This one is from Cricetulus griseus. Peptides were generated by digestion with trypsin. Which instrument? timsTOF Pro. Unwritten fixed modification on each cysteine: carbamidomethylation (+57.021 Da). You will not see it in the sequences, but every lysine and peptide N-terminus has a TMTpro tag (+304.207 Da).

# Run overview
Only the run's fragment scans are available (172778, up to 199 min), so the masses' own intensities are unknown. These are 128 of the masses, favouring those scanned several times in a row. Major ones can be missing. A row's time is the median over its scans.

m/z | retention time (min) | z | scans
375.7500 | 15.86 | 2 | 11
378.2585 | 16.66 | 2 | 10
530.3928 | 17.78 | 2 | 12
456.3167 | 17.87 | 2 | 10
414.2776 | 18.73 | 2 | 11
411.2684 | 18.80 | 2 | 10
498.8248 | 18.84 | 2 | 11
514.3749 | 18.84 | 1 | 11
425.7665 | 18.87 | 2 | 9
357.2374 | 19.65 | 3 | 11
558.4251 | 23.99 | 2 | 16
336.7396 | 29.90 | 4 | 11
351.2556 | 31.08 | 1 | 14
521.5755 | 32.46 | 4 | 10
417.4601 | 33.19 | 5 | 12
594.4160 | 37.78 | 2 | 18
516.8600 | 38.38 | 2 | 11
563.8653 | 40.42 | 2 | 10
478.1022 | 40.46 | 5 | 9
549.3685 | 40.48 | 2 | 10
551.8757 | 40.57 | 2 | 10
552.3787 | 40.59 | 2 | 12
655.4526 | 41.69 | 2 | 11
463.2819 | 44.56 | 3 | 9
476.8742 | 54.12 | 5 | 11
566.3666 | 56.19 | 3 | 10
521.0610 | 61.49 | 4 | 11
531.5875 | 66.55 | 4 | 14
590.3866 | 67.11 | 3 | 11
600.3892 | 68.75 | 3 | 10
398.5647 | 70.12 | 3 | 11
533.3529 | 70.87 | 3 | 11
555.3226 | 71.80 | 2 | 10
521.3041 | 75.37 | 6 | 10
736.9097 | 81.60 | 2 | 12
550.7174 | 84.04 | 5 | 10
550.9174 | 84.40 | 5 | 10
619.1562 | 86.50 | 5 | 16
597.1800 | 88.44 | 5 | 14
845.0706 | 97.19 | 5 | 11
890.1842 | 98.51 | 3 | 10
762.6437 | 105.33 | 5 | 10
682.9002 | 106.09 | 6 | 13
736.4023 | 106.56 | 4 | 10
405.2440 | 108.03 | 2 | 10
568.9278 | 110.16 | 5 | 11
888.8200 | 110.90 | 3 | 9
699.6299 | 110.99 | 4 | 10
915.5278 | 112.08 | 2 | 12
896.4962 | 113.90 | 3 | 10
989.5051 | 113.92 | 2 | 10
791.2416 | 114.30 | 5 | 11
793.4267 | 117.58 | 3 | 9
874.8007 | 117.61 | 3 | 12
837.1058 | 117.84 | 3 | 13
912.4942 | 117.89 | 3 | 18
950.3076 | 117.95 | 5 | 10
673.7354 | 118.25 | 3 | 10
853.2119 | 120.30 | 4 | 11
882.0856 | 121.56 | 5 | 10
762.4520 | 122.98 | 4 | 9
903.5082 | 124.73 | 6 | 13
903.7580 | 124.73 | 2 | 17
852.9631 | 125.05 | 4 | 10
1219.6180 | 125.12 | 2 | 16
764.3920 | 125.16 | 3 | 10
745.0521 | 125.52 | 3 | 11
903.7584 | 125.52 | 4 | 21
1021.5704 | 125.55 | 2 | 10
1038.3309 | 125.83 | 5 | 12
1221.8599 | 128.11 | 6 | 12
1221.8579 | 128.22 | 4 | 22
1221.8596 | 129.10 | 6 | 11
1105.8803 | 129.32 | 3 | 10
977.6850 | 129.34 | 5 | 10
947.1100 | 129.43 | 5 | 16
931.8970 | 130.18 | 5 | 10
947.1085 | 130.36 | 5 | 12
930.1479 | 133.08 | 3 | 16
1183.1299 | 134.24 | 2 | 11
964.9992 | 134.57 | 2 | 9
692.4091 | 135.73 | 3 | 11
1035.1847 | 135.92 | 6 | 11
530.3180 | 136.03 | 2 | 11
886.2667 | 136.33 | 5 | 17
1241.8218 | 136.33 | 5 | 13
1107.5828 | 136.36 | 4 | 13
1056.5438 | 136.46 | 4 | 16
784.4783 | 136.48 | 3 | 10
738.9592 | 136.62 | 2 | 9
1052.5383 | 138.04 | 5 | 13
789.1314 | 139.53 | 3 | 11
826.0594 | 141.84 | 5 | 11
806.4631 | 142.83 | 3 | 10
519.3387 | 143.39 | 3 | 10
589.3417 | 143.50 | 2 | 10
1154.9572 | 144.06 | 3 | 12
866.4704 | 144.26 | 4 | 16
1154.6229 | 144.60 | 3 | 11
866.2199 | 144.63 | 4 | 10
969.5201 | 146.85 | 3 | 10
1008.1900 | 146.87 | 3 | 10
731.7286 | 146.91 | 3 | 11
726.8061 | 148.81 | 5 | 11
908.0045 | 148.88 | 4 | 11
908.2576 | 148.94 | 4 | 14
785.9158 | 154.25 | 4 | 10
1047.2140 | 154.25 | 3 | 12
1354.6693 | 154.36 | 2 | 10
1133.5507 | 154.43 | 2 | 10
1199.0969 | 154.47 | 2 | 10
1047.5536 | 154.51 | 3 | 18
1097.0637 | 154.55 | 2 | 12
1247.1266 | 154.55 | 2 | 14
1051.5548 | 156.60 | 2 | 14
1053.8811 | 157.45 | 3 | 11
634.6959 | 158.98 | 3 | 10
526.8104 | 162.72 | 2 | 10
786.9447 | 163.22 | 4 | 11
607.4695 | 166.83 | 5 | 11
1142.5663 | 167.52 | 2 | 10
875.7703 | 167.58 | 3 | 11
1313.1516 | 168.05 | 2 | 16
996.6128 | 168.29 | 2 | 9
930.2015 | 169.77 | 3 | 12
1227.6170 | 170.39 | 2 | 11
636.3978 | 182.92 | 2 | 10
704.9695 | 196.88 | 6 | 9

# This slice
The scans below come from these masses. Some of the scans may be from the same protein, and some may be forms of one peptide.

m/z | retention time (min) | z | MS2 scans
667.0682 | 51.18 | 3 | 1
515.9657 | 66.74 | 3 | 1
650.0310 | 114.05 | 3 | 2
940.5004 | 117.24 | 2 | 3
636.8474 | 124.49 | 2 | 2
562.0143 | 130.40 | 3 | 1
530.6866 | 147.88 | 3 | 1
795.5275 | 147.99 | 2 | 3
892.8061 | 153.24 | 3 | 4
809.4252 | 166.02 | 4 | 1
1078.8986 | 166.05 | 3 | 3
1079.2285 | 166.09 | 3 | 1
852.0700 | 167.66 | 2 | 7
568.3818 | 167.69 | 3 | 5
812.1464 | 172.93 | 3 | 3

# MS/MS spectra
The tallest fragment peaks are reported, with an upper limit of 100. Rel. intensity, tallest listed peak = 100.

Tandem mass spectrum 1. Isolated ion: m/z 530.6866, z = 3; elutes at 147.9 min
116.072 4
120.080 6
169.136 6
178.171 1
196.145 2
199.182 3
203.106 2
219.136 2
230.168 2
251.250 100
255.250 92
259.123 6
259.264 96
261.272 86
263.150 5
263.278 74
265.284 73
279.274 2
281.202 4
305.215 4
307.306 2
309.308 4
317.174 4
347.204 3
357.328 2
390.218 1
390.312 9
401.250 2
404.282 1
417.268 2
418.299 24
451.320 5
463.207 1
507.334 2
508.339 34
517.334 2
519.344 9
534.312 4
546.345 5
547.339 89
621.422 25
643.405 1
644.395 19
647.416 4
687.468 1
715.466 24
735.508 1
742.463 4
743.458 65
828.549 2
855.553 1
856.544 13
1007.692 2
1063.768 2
Ions assigned:
  451.32 y1 +K
  508.34 y2 +G
  621.42 y3 +L
  418.30 b1 +L
  547.34 b2 +E
  644.40 b3 +P
  743.46 b4 +V
  856.54 b5 +L
  519.34 a2
  715.47 a4
  828.55 a5
  305.22 intact tag
Candidate: LEPVLLLGK (confidence 99%)
Protein: Small ribosomal subunit protein uS9 (H671_21736, A0A061HWF5)

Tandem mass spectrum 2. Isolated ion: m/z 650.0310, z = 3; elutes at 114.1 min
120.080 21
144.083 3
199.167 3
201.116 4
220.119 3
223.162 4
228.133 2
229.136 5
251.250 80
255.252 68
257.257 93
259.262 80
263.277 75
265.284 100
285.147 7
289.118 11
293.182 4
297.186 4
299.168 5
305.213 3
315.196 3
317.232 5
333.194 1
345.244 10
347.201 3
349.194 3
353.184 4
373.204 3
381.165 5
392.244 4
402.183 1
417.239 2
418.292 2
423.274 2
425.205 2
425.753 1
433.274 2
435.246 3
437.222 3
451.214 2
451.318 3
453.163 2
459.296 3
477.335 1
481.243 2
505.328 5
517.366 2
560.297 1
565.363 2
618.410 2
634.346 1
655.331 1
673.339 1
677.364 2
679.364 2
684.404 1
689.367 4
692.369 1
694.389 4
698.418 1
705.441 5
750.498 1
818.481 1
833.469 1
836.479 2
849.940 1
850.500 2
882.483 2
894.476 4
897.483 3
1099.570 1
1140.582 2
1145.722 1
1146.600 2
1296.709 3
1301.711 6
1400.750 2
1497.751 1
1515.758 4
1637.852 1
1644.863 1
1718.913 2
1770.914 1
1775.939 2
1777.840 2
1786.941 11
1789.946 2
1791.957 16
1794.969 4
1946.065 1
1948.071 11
Ions assigned:
  451.32 y1 +K
  565.36 y2 +N
  850.50 y4 +RE
  425.75 y4²⁺
  392.24 b1 +S
  505.33 b2 +I
  618.41 b3 +I
  705.44 b4 +S
  836.48 b5 +M
  692.37 b9²⁺
  1497.75 b10 +N
  677.36 y3-NH3
  833.47 y4-NH3
  417.24 y4-NH3²⁺
  818.48 b5-H2O
  477.34 a2
  1948.07 prec
  120.08 F immonium
  305.21 intact tag
Candidate: SIISMFDRENK (confidence 90%)
Protein: Programmed cell death protein 6 (Pdcd6, A0A8C2LMF5)

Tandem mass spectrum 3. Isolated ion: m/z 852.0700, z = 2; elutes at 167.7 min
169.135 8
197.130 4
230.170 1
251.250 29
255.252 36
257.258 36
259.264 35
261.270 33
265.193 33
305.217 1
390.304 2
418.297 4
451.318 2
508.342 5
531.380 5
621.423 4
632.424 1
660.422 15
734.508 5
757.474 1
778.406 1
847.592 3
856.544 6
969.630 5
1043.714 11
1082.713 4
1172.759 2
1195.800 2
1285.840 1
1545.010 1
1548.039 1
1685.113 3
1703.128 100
Against scan 1, the neutral mass is about 113.09 Da heavier. Recurring here: scan 1's b1, y1, y2 and y3. Shifted by that mass: that scan's b2 to 660.42 (b3 here), b3 to 757.47 (b4 here), b4 to 856.54 (b5 here), b5 to 969.63 (b6 here).
Ions assigned:
  451.32 y1 +K
  508.34 y2 +G
  621.42 y3 +L
  734.51 y4 +L
  847.59 y5 +L
  1043.71 y7 +PV
  1172.76 y8 +E
  1285.84 y9 +L
  418.30 b1 +L
  531.38 b2 +L
  660.42 b3 +E
  757.47 b4 +P
  856.54 b5 +V
  969.63 b6 +L
  1082.71 b7 +L
  1195.80 b8 +L
  390.30 a1
  632.42 a3
  1703.13 prec
Candidate: LLEPVLLLGK (confidence 99%)
Protein: Small ribosomal subunit protein uS9 (H671_21736, A0A061HWF5)

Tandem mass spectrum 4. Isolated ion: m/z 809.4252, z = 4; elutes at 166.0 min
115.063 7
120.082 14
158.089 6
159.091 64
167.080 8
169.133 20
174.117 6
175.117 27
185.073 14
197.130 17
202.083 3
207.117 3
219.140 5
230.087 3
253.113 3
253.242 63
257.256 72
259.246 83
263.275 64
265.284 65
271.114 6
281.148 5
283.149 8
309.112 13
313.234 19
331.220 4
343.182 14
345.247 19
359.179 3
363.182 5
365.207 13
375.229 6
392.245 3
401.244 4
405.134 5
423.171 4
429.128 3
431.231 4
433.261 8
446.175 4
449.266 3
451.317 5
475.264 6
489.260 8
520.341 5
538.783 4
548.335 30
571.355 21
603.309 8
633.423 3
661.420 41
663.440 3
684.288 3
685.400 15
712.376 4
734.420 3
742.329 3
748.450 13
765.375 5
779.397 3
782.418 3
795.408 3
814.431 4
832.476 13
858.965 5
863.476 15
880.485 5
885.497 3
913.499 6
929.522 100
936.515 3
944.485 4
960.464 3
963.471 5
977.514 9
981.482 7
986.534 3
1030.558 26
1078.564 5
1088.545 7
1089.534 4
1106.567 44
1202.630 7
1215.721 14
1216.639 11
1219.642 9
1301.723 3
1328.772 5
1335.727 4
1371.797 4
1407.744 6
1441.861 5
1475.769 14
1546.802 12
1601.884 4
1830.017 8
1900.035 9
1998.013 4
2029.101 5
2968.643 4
Ions assigned:
  175.12 y1 +R
  375.23 y3 +TV
  571.36 y5 +PV
  685.40 y6 +N
  832.48 y7 +F
  929.52 y8 +P
  1030.56 y9 +T
  1216.64 y10 +W
  944.49 y17²⁺
  392.25 b1 +S
  449.27 b2 +G
  548.34 b3 +V
  661.42 b4 +I
  748.45 b5 +S
  863.48 b6 +D
  977.51 b7 +N
  1106.57 b8 +E
  1219.64 b9 +L
  1475.77 b11 +QQ
  1546.80 b12 +A
  779.40 y14-H2O²⁺
  1998.01 y18-H2O
  1088.55 b8-H2O
  1089.53 b8-NH3
  1202.63 b9-NH3
  520.34 a3
  633.42 a4
  1078.56 a8
  202.08 int. SN
  120.08 F immonium
  159.09 W immonium
Candidate: SGVISDNELQQALSNGTWTPFNPVTVR (confidence 99%)
Protein: Programmed cell death protein 6 (Pdcd6, A0A8C2LMF5)

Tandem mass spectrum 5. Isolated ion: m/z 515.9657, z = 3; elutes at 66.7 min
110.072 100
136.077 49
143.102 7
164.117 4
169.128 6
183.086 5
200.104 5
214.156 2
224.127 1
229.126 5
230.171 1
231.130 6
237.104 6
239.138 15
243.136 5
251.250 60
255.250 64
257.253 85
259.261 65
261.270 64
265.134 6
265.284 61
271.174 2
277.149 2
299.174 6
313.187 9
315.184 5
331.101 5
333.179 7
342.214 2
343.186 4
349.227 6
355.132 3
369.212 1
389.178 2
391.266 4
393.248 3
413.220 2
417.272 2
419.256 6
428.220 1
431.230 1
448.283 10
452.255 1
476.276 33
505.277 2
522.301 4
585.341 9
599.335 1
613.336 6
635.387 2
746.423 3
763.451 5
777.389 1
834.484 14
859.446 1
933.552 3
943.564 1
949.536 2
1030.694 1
Ions assigned:
  522.30 y4
  635.39 y5 +I
  763.45 y6 +Q
  834.48 y7 +A
  933.55 y8 +V
  419.26 b2 +GG
  476.28 b3 +G
  613.34 b4 +H
  271.17 y2-NH3
  342.21 y3-NH3
  505.28 y4-NH3
  746.42 y6-NH3
  391.27 a2
  448.28 a3
  585.34 a4
  313.19 int. AQI
  110.07 H immonium
  136.08 Y immonium
Candidate: GGGHVAQIYAIR (confidence 99%)
Protein: Small ribosomal subunit protein uS9 (H671_21736, A0A061HWF5)

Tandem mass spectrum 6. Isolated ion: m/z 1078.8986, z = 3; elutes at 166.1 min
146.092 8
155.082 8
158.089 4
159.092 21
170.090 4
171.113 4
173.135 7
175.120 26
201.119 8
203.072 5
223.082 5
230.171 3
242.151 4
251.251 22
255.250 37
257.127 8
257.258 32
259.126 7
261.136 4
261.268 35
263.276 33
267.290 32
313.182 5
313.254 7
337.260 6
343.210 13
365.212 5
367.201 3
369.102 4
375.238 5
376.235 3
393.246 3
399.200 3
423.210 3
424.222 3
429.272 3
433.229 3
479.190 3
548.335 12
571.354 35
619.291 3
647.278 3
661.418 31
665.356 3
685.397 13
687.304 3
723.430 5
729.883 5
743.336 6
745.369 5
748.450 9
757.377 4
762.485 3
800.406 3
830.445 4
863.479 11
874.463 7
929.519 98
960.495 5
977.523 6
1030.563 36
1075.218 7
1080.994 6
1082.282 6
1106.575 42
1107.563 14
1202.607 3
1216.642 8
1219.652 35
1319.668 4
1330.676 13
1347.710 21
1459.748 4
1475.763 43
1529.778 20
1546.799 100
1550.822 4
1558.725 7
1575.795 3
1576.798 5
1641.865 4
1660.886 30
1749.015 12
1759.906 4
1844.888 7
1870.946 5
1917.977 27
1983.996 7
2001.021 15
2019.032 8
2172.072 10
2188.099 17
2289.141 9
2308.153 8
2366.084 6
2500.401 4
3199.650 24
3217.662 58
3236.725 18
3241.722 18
Same neutral mass as scan 4, at another charge and at about the same time. Recurring here: that scan's b12, y1, y3, y5, y6, y8, y9 and y10.
Ions assigned:
  175.12 y1 +R
  375.24 y3 +TV
  571.35 y5 +PV
  685.40 y6 +N
  929.52 y8 +PF
  1030.56 y9 +T
  1216.64 y10 +W
  1575.80 y14
  1759.91 y16 +AL
  548.34 b3 +SGV
  661.42 b4 +I
  748.45 b5 +S
  863.48 b6 +D
  977.52 b7 +N
  1106.58 b8 +E
  1219.65 b9 +L
  1347.71 b10 +Q
  1475.76 b11 +Q
  1546.80 b12 +A
  1917.98 b16
  2019.03 b17 +T
  1870.95 y17-NH3
  960.50 b7-NH3
  1202.61 b9-NH3
  1330.68 b10-NH3
  1529.78 b12-NH3
  1641.87 b13-H2O
  2001.02 b17-H2O
  2188.10 b18-NH3
  2289.14 b19-NH3
  242.15 int. LQ
  159.09 W immonium
  1576.80 y14+i
Candidate: SGVISDNELQQALSNGTWTPFNPVTVR (confidence 99%)
Protein: Programmed cell death protein 6 (Pdcd6, A0A8C2LMF5)

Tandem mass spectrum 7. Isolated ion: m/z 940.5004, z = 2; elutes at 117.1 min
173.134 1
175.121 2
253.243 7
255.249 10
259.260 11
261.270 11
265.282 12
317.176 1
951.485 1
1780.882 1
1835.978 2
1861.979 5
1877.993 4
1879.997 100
Ions assigned:
  175.12 y1 +R
  951.49 b6
  1880.00 prec
Candidate: SNGTWTPFNPVTVR (confidence 60%) / something unlisted (confidence 40%)
Protein: Programmed cell death protein 6 (Pdcd6, A0A8C2LMF5), if the peptide is right

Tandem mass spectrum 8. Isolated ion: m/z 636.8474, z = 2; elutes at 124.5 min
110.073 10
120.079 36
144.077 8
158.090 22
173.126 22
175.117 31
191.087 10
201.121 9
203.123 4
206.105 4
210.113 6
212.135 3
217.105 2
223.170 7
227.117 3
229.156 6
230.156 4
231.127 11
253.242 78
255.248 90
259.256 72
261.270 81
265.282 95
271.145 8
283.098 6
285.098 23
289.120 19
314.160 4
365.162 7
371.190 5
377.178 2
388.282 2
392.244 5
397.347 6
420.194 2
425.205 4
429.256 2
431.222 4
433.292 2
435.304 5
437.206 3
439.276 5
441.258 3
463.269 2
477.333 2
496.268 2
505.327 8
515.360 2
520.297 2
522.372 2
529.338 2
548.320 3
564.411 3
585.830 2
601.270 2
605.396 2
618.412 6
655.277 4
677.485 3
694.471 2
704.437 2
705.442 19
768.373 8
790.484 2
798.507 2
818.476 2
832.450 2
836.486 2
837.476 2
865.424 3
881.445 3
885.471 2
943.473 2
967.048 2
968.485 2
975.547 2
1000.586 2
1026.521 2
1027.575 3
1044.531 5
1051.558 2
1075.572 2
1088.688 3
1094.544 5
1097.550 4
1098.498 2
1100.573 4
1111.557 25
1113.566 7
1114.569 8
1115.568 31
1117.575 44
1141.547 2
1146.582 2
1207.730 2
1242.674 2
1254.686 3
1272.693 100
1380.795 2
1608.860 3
Against scan 2, this peptide measures about 675.39 Da lighter. The peaks in common include scan 2's b1, b2, b3, b4 and b5.
Ions assigned:
  175.12 y1 +R
  437.21 y3 +FD
  655.28 y5 +SM
  768.37 y6 +I
  881.45 y7 +I
  392.24 b1 +S
  505.33 b2 +I
  618.41 b3 +I
  705.44 b4 +S
  836.49 b5 +M
  158.09 y1-NH3
  420.19 y3-NH3
  818.48 b5-H2O
  477.33 a2
  1272.69 prec
  120.08 F immonium
Candidate: SIISMFDR (confidence 90%)
Protein: Programmed cell death protein 6 (Pdcd6, A0A8C2LMF5)

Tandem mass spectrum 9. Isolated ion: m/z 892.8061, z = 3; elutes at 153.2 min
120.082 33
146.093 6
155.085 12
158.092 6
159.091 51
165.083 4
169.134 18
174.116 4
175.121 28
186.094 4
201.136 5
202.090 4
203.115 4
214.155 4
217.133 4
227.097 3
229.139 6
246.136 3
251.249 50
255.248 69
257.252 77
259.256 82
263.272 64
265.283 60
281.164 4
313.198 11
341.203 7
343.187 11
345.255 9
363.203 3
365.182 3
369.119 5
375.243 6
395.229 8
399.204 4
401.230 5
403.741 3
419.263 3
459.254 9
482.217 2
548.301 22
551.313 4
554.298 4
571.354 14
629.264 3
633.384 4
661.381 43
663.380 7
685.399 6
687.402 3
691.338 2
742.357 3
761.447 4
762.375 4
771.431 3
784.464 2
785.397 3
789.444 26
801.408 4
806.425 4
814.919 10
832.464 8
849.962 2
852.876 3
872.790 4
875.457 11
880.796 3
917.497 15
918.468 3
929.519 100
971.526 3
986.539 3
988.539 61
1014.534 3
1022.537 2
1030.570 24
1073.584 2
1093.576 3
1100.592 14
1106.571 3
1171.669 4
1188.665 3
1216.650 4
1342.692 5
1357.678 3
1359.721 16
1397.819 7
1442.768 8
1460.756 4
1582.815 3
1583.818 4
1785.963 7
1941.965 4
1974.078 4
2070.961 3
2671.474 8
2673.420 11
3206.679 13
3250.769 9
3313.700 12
Compared with scan 4, the neutral mass is about 558.28 Da lighter. Recurring here: scan 4's y1, y5, y6, y7, y8, y9 and y10. Shifted by that mass: scan 4's b8 to 548.30 (b2 here), b9 to 661.38 (b3 here), b11 to 917.50 (b5 here), b12 to 988.54 (b6 here).
Ions assigned:
  175.12 y1 +R
  571.35 y5
  685.40 y6 +N
  832.46 y7 +F
  929.52 y8 +P
  1030.57 y9 +T
  1216.65 y10 +W
  419.26 b1 +N
  548.30 b2 +E
  661.38 b3 +L
  789.44 b4 +Q
  917.50 b5 +Q
  988.54 b6 +A
  1188.67 b8 +LS
  1359.72 b10 +NG
  1460.76 b11 +T
  158.09 y1-NH3
  229.14 y4-NH3²⁺
  1357.68 y12-NH3
  771.43 b4-H2O
  971.53 b6-NH3
  1342.69 b10-NH3
  1442.77 b11-H2O
  633.38 a3
  761.45 a4
  120.08 F immonium
  159.09 W immonium
Candidate: NELQQALSNGTWTPFNPVTVR (confidence 99%)
Protein: Programmed cell death protein 6 (Pdcd6, A0A8C2LMF5)

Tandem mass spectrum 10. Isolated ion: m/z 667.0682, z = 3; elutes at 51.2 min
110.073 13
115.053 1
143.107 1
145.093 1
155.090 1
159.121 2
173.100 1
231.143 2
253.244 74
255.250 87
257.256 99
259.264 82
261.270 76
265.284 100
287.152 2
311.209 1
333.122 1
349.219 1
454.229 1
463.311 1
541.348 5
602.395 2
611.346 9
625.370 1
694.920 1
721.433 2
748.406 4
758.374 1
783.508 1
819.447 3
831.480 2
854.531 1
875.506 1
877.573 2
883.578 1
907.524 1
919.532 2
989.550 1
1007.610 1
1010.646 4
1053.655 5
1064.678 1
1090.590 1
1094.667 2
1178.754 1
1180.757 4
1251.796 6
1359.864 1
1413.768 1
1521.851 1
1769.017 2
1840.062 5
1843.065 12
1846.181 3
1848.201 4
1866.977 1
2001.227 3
Ions assigned:
  611.35 y2 +CK
  748.41 y3 +H
  819.45 y4 +A
  989.55 y6 +AV
  1090.59 y7 +T
  1010.65 b4
  541.35 b5²⁺ +A
  1180.76 b6 +V
  1251.80 b7 +A
  694.92 b8²⁺ +H
  1064.68 b5-NH3
  110.07 H immonium
Candidate: KTATAVAHCK (confidence 90%)
Protein: Small ribosomal subunit protein uS9 (H671_21736, A0A061HWF5)

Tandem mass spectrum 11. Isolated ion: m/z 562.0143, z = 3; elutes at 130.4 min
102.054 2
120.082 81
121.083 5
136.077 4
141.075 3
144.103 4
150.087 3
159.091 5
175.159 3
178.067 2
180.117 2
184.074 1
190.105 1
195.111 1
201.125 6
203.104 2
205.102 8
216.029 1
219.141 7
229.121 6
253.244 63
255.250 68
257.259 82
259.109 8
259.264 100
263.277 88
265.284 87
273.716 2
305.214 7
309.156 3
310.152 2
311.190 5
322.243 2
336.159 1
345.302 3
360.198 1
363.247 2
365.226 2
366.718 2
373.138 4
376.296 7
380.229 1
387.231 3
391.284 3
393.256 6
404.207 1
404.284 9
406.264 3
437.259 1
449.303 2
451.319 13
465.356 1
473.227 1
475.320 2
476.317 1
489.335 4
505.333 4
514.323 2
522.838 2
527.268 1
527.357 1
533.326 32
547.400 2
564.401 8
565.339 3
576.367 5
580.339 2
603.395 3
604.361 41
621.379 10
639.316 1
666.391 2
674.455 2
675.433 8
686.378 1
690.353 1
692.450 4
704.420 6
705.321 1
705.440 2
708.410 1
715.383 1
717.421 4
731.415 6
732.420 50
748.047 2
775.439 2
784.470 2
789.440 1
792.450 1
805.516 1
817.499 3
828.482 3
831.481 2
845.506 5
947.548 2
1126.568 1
Ions assigned:
  451.32 y1 +K
  564.40 y2 +L
  692.45 y3 +Q
  576.37 y7²⁺
  404.28 b1 +V
  533.33 b2 +E
  604.36 b3 +A
  732.42 b4 +Q
  845.51 b5 +L
  674.46 y3-H2O
  675.43 y3-NH3
  715.38 b4-NH3
  828.48 b5-NH3
  505.33 a2
  704.42 a4
  102.05 E immonium
  120.08 F immonium
  305.21 intact tag
Candidate: VEAQLFQLK (confidence 99%)
Protein: GRIP and coiled-coil domain-containing protein 2 (Gcc2, A0A8C2MZJ5)

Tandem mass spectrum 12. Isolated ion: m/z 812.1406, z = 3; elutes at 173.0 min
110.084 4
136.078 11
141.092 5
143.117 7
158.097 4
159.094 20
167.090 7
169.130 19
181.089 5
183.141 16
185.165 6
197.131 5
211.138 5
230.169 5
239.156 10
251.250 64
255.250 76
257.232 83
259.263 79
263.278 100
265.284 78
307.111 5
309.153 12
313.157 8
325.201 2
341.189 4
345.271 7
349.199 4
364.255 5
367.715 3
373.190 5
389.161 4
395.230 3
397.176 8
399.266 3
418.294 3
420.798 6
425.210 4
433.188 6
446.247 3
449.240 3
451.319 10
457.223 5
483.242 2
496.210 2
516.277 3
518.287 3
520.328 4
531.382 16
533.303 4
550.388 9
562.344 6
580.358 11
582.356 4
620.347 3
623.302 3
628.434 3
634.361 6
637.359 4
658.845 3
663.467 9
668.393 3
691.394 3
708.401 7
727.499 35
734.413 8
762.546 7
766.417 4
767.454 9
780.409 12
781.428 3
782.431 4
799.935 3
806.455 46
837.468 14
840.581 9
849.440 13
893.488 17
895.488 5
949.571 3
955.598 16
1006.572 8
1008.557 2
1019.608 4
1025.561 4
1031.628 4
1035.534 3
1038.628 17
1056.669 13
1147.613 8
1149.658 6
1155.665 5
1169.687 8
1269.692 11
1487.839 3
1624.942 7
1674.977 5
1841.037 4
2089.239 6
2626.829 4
Ions assigned:
  451.32 y1 +K
  580.36 y2 +E
  806.46 y4 +PE
  893.49 y5 +S
  1006.57 y6 +L
  418.29 b1 +L
  531.38 b2 +L
  628.43 b3 +P
  727.50 b4 +V
  840.58 b5 +I
  955.60 b6 +D
  1056.67 b7 +T
  562.34 y2-H2O
  691.39 y3-H2O
  895.49 y13-NH3²⁺
  1169.69 b8-H2O
Candidate: LLPVIDTMLQLSPEEK (confidence 99%)
Protein: GRIP and coiled-coil domain-containing protein 2 (Gcc2, A0A8C2MZJ5)

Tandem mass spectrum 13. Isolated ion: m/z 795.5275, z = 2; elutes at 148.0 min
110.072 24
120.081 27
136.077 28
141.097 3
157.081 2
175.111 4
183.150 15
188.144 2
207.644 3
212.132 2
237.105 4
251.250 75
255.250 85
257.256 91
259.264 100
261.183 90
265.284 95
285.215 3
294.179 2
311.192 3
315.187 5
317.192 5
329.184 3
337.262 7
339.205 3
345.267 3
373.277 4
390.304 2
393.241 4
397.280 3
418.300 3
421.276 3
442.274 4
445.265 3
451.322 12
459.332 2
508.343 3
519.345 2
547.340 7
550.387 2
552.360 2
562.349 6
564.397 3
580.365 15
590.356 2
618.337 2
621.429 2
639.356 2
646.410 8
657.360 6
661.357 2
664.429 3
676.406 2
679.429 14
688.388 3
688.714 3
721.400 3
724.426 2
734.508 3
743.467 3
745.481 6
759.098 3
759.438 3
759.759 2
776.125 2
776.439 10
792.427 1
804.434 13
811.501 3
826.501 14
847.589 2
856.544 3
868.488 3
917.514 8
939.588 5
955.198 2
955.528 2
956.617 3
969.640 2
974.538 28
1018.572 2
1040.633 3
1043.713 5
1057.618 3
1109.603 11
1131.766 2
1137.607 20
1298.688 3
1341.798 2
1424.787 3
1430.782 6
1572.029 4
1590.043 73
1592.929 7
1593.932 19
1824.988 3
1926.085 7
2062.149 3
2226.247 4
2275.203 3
Same neutral mass as scan 1, in a different charge state and at about the same time. The peaks in common include scan 1's b1, b2, b4, b5, y1, y2 and y3.
Ions assigned:
  451.32 y1 +K
  508.34 y2 +G
  621.43 y3 +L
  734.51 y4 +L
  847.59 y5 +L
  1043.71 y7 +PV
  418.30 b1 +L
  547.34 b2 +E
  743.47 b4 +PV
  856.54 b5 +L
  969.64 b6 +L
  390.30 a1
  519.35 a2
  1590.04 prec
Candidate: LEPVLLLGK (confidence 80%) / something unlisted (confidence 20%)
Protein: Small ribosomal subunit protein uS9 (H671_21736, A0A061HWF5), if the peptide is right

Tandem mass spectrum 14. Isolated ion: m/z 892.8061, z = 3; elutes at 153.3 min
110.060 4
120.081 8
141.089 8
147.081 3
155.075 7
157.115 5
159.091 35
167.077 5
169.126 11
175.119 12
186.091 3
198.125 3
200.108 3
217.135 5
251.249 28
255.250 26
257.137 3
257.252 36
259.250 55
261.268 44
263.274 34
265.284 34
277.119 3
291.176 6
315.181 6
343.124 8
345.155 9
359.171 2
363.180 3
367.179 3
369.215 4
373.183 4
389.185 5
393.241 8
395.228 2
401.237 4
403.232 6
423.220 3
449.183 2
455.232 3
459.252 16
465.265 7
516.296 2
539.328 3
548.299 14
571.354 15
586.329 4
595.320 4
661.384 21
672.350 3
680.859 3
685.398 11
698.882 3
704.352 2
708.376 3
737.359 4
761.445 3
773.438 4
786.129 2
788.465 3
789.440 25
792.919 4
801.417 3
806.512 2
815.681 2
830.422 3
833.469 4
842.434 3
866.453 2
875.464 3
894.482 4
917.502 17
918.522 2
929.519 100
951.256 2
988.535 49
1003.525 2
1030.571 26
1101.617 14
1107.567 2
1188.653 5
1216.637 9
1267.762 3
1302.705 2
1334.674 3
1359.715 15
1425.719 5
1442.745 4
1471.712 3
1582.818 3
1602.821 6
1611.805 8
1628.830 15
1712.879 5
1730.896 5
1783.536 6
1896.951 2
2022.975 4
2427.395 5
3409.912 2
Same precursor as scan 9 and at about the same time. The peaks in common include that scan's b8, b10, y1, y5, y6, y8, y9 and y10.
Ions assigned:
  175.12 y1 +R
  571.35 y5
  685.40 y6 +N
  929.52 y8 +PF
  465.27 y8²⁺
  1030.57 y9 +T
  1216.64 y10 +W
  548.30 b2 +NE
  661.38 b3 +L
  789.44 b4 +Q
  917.50 b5 +Q
  988.54 b6 +A
  1101.62 b7 +L
  1188.65 b8 +S
  1302.71 b9 +N
  1359.72 b10 +G
  1442.75 b11-H2O
  1628.83 b12-H2O
  761.45 a4
  345.16 int. GTW
  359.17 int. PFN
  120.08 F immonium
  159.09 W immonium
Candidate: NELQQALSNGTWTPFNPVTVR (confidence 99%)
Protein: Programmed cell death protein 6 (Pdcd6, A0A8C2LMF5)

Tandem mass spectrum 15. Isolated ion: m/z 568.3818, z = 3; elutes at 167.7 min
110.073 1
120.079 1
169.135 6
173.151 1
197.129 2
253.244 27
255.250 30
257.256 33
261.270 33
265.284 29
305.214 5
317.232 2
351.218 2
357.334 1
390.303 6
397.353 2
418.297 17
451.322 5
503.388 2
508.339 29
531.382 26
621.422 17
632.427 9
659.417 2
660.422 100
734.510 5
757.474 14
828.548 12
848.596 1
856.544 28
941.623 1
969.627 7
The same neutral mass as scan 3, in a different charge state and at about the same time. Shared peaks include scan 3's b3, b4, b5, b6, y1, y2, y3 and y4.
Ions assigned:
  451.32 y1 +K
  508.34 y2 +G
  621.42 y3 +L
  734.51 y4 +L
  418.30 b1 +L
  531.38 b2 +L
  660.42 b3 +E
  757.47 b4 +P
  856.54 b5 +V
  969.63 b6 +L
  390.30 a1
  503.39 a2
  632.43 a3
  828.55 a5
  197.13 int. PV
  305.21 intact tag
Candidate: LLEPVLLLGK (confidence 99%)
Protein: Small ribosomal subunit protein uS9 (H671_21736, A0A061HWF5)

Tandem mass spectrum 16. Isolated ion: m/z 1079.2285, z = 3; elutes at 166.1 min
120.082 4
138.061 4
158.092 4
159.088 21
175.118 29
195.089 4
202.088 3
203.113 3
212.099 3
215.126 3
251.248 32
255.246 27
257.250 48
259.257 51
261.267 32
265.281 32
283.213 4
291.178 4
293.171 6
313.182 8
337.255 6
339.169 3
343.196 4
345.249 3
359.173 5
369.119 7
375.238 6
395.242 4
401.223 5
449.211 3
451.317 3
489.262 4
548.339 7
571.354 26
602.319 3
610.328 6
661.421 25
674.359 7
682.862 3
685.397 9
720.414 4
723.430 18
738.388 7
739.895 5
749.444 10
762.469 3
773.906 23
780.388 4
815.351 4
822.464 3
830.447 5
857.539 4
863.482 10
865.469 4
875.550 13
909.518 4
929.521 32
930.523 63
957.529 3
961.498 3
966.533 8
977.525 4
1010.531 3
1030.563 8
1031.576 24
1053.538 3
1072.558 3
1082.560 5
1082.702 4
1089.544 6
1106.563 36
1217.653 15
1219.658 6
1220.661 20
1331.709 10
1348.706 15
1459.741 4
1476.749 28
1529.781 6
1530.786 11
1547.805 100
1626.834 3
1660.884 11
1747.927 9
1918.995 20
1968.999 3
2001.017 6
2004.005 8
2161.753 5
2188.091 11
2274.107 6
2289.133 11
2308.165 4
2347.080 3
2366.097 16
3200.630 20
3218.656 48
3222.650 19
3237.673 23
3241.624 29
Ions assigned:
  175.12 y1 +R
  375.24 y3 +TV
  571.35 y5 +PV
  685.40 y6 +N
  929.52 y8 +PF
  1030.56 y9 +T
  548.34 b3 +SGV
  661.42 b4 +I
  863.48 b6 +SD
  977.53 b7 +N
  1106.56 b8 +E
  1219.66 b9 +L
  158.09 y1-NH3
  1089.54 b8-NH3
  1529.78 b12-NH3
  2001.02 b17-H2O
  2188.09 b18-NH3
  2289.13 b19-NH3
  120.08 F immonium
  930.52 y8+i
  1220.66 b9+i
  1530.79 b12-NH3+i
Candidate: SGVISDNELQQALSNGTWTPFNPVTVR with an M+1 precursor (confidence 65%) / SGVISDNELQQALSN[+0.9840]GTWTPFNPVTVR (confidence 15%) / SGVISDNELQ[+0.9840]QALSNGTWTPFNPVTVR (confidence 5%) / something unlisted (confidence 15%)
Protein: Programmed cell death protein 6 (Pdcd6, A0A8C2LMF5)

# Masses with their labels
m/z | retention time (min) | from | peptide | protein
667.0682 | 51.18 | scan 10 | KTATAVAHCK | Small ribosomal subunit protein uS9 (A0A061HWF5)
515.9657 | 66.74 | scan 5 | GGGHVAQIYAIR | Small ribosomal subunit protein uS9 (A0A061HWF5)
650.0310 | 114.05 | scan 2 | SIISMFDRENK | Pdcd6
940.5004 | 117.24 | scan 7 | SNGTWTPFNPVTVR (uncertain) | Pdcd6, if the peptide is right
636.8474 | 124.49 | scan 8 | SIISMFDR | Pdcd6
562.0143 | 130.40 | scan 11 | VEAQLFQLK | Gcc2
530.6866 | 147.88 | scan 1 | LEPVLLLGK | Small ribosomal subunit protein uS9 (A0A061HWF5)
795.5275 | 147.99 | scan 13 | LEPVLLLGK (uncertain) | Small ribosomal subunit protein uS9 (A0A061HWF5), if the peptide is right
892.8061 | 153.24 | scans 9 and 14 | NELQQALSNGTWTPFNPVTVR | Pdcd6
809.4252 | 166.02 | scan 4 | SGVISDNELQQALSNGTWTPFNPVTVR | Pdcd6
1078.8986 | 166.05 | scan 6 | SGVISDNELQQALSNGTWTPFNPVTVR | Pdcd6
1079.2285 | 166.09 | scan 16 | SGVISDNELQQALSNGTWTPFNPVTVR with an M+1 precursor (modification uncertain) | Pdcd6
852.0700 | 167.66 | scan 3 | LLEPVLLLGK | Small ribosomal subunit protein uS9 (A0A061HWF5)
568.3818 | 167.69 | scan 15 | LLEPVLLLGK | Small ribosomal subunit protein uS9 (A0A061HWF5)
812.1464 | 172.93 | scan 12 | LLPVIDTMLQLSPEEK | Gcc2

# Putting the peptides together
- Scans 1, 3, 5, 10 and 15: 4 peptides of Small ribosomal subunit protein uS9 (H671_21736, A0A061HWF5). These scans cover residues 17-26, 51-60 and 74-85 of its 150 residues. Scan 13 may belong here too.
- Scans 2, 4, 6, 8, 9, 14 and 16: 4 peptides of Programmed cell death protein 6 (Pdcd6, A0A8C2LMF5). These scans cover residues 40-77 of its 191 residues. Scan 7 may belong here too.
- Scans 11 and 12: 2 peptides of GRIP and coiled-coil domain-containing protein 2 (Gcc2, A0A8C2MZJ5). These scans cover residues 1468-1476 and 1643-1658 of its 1689 residues.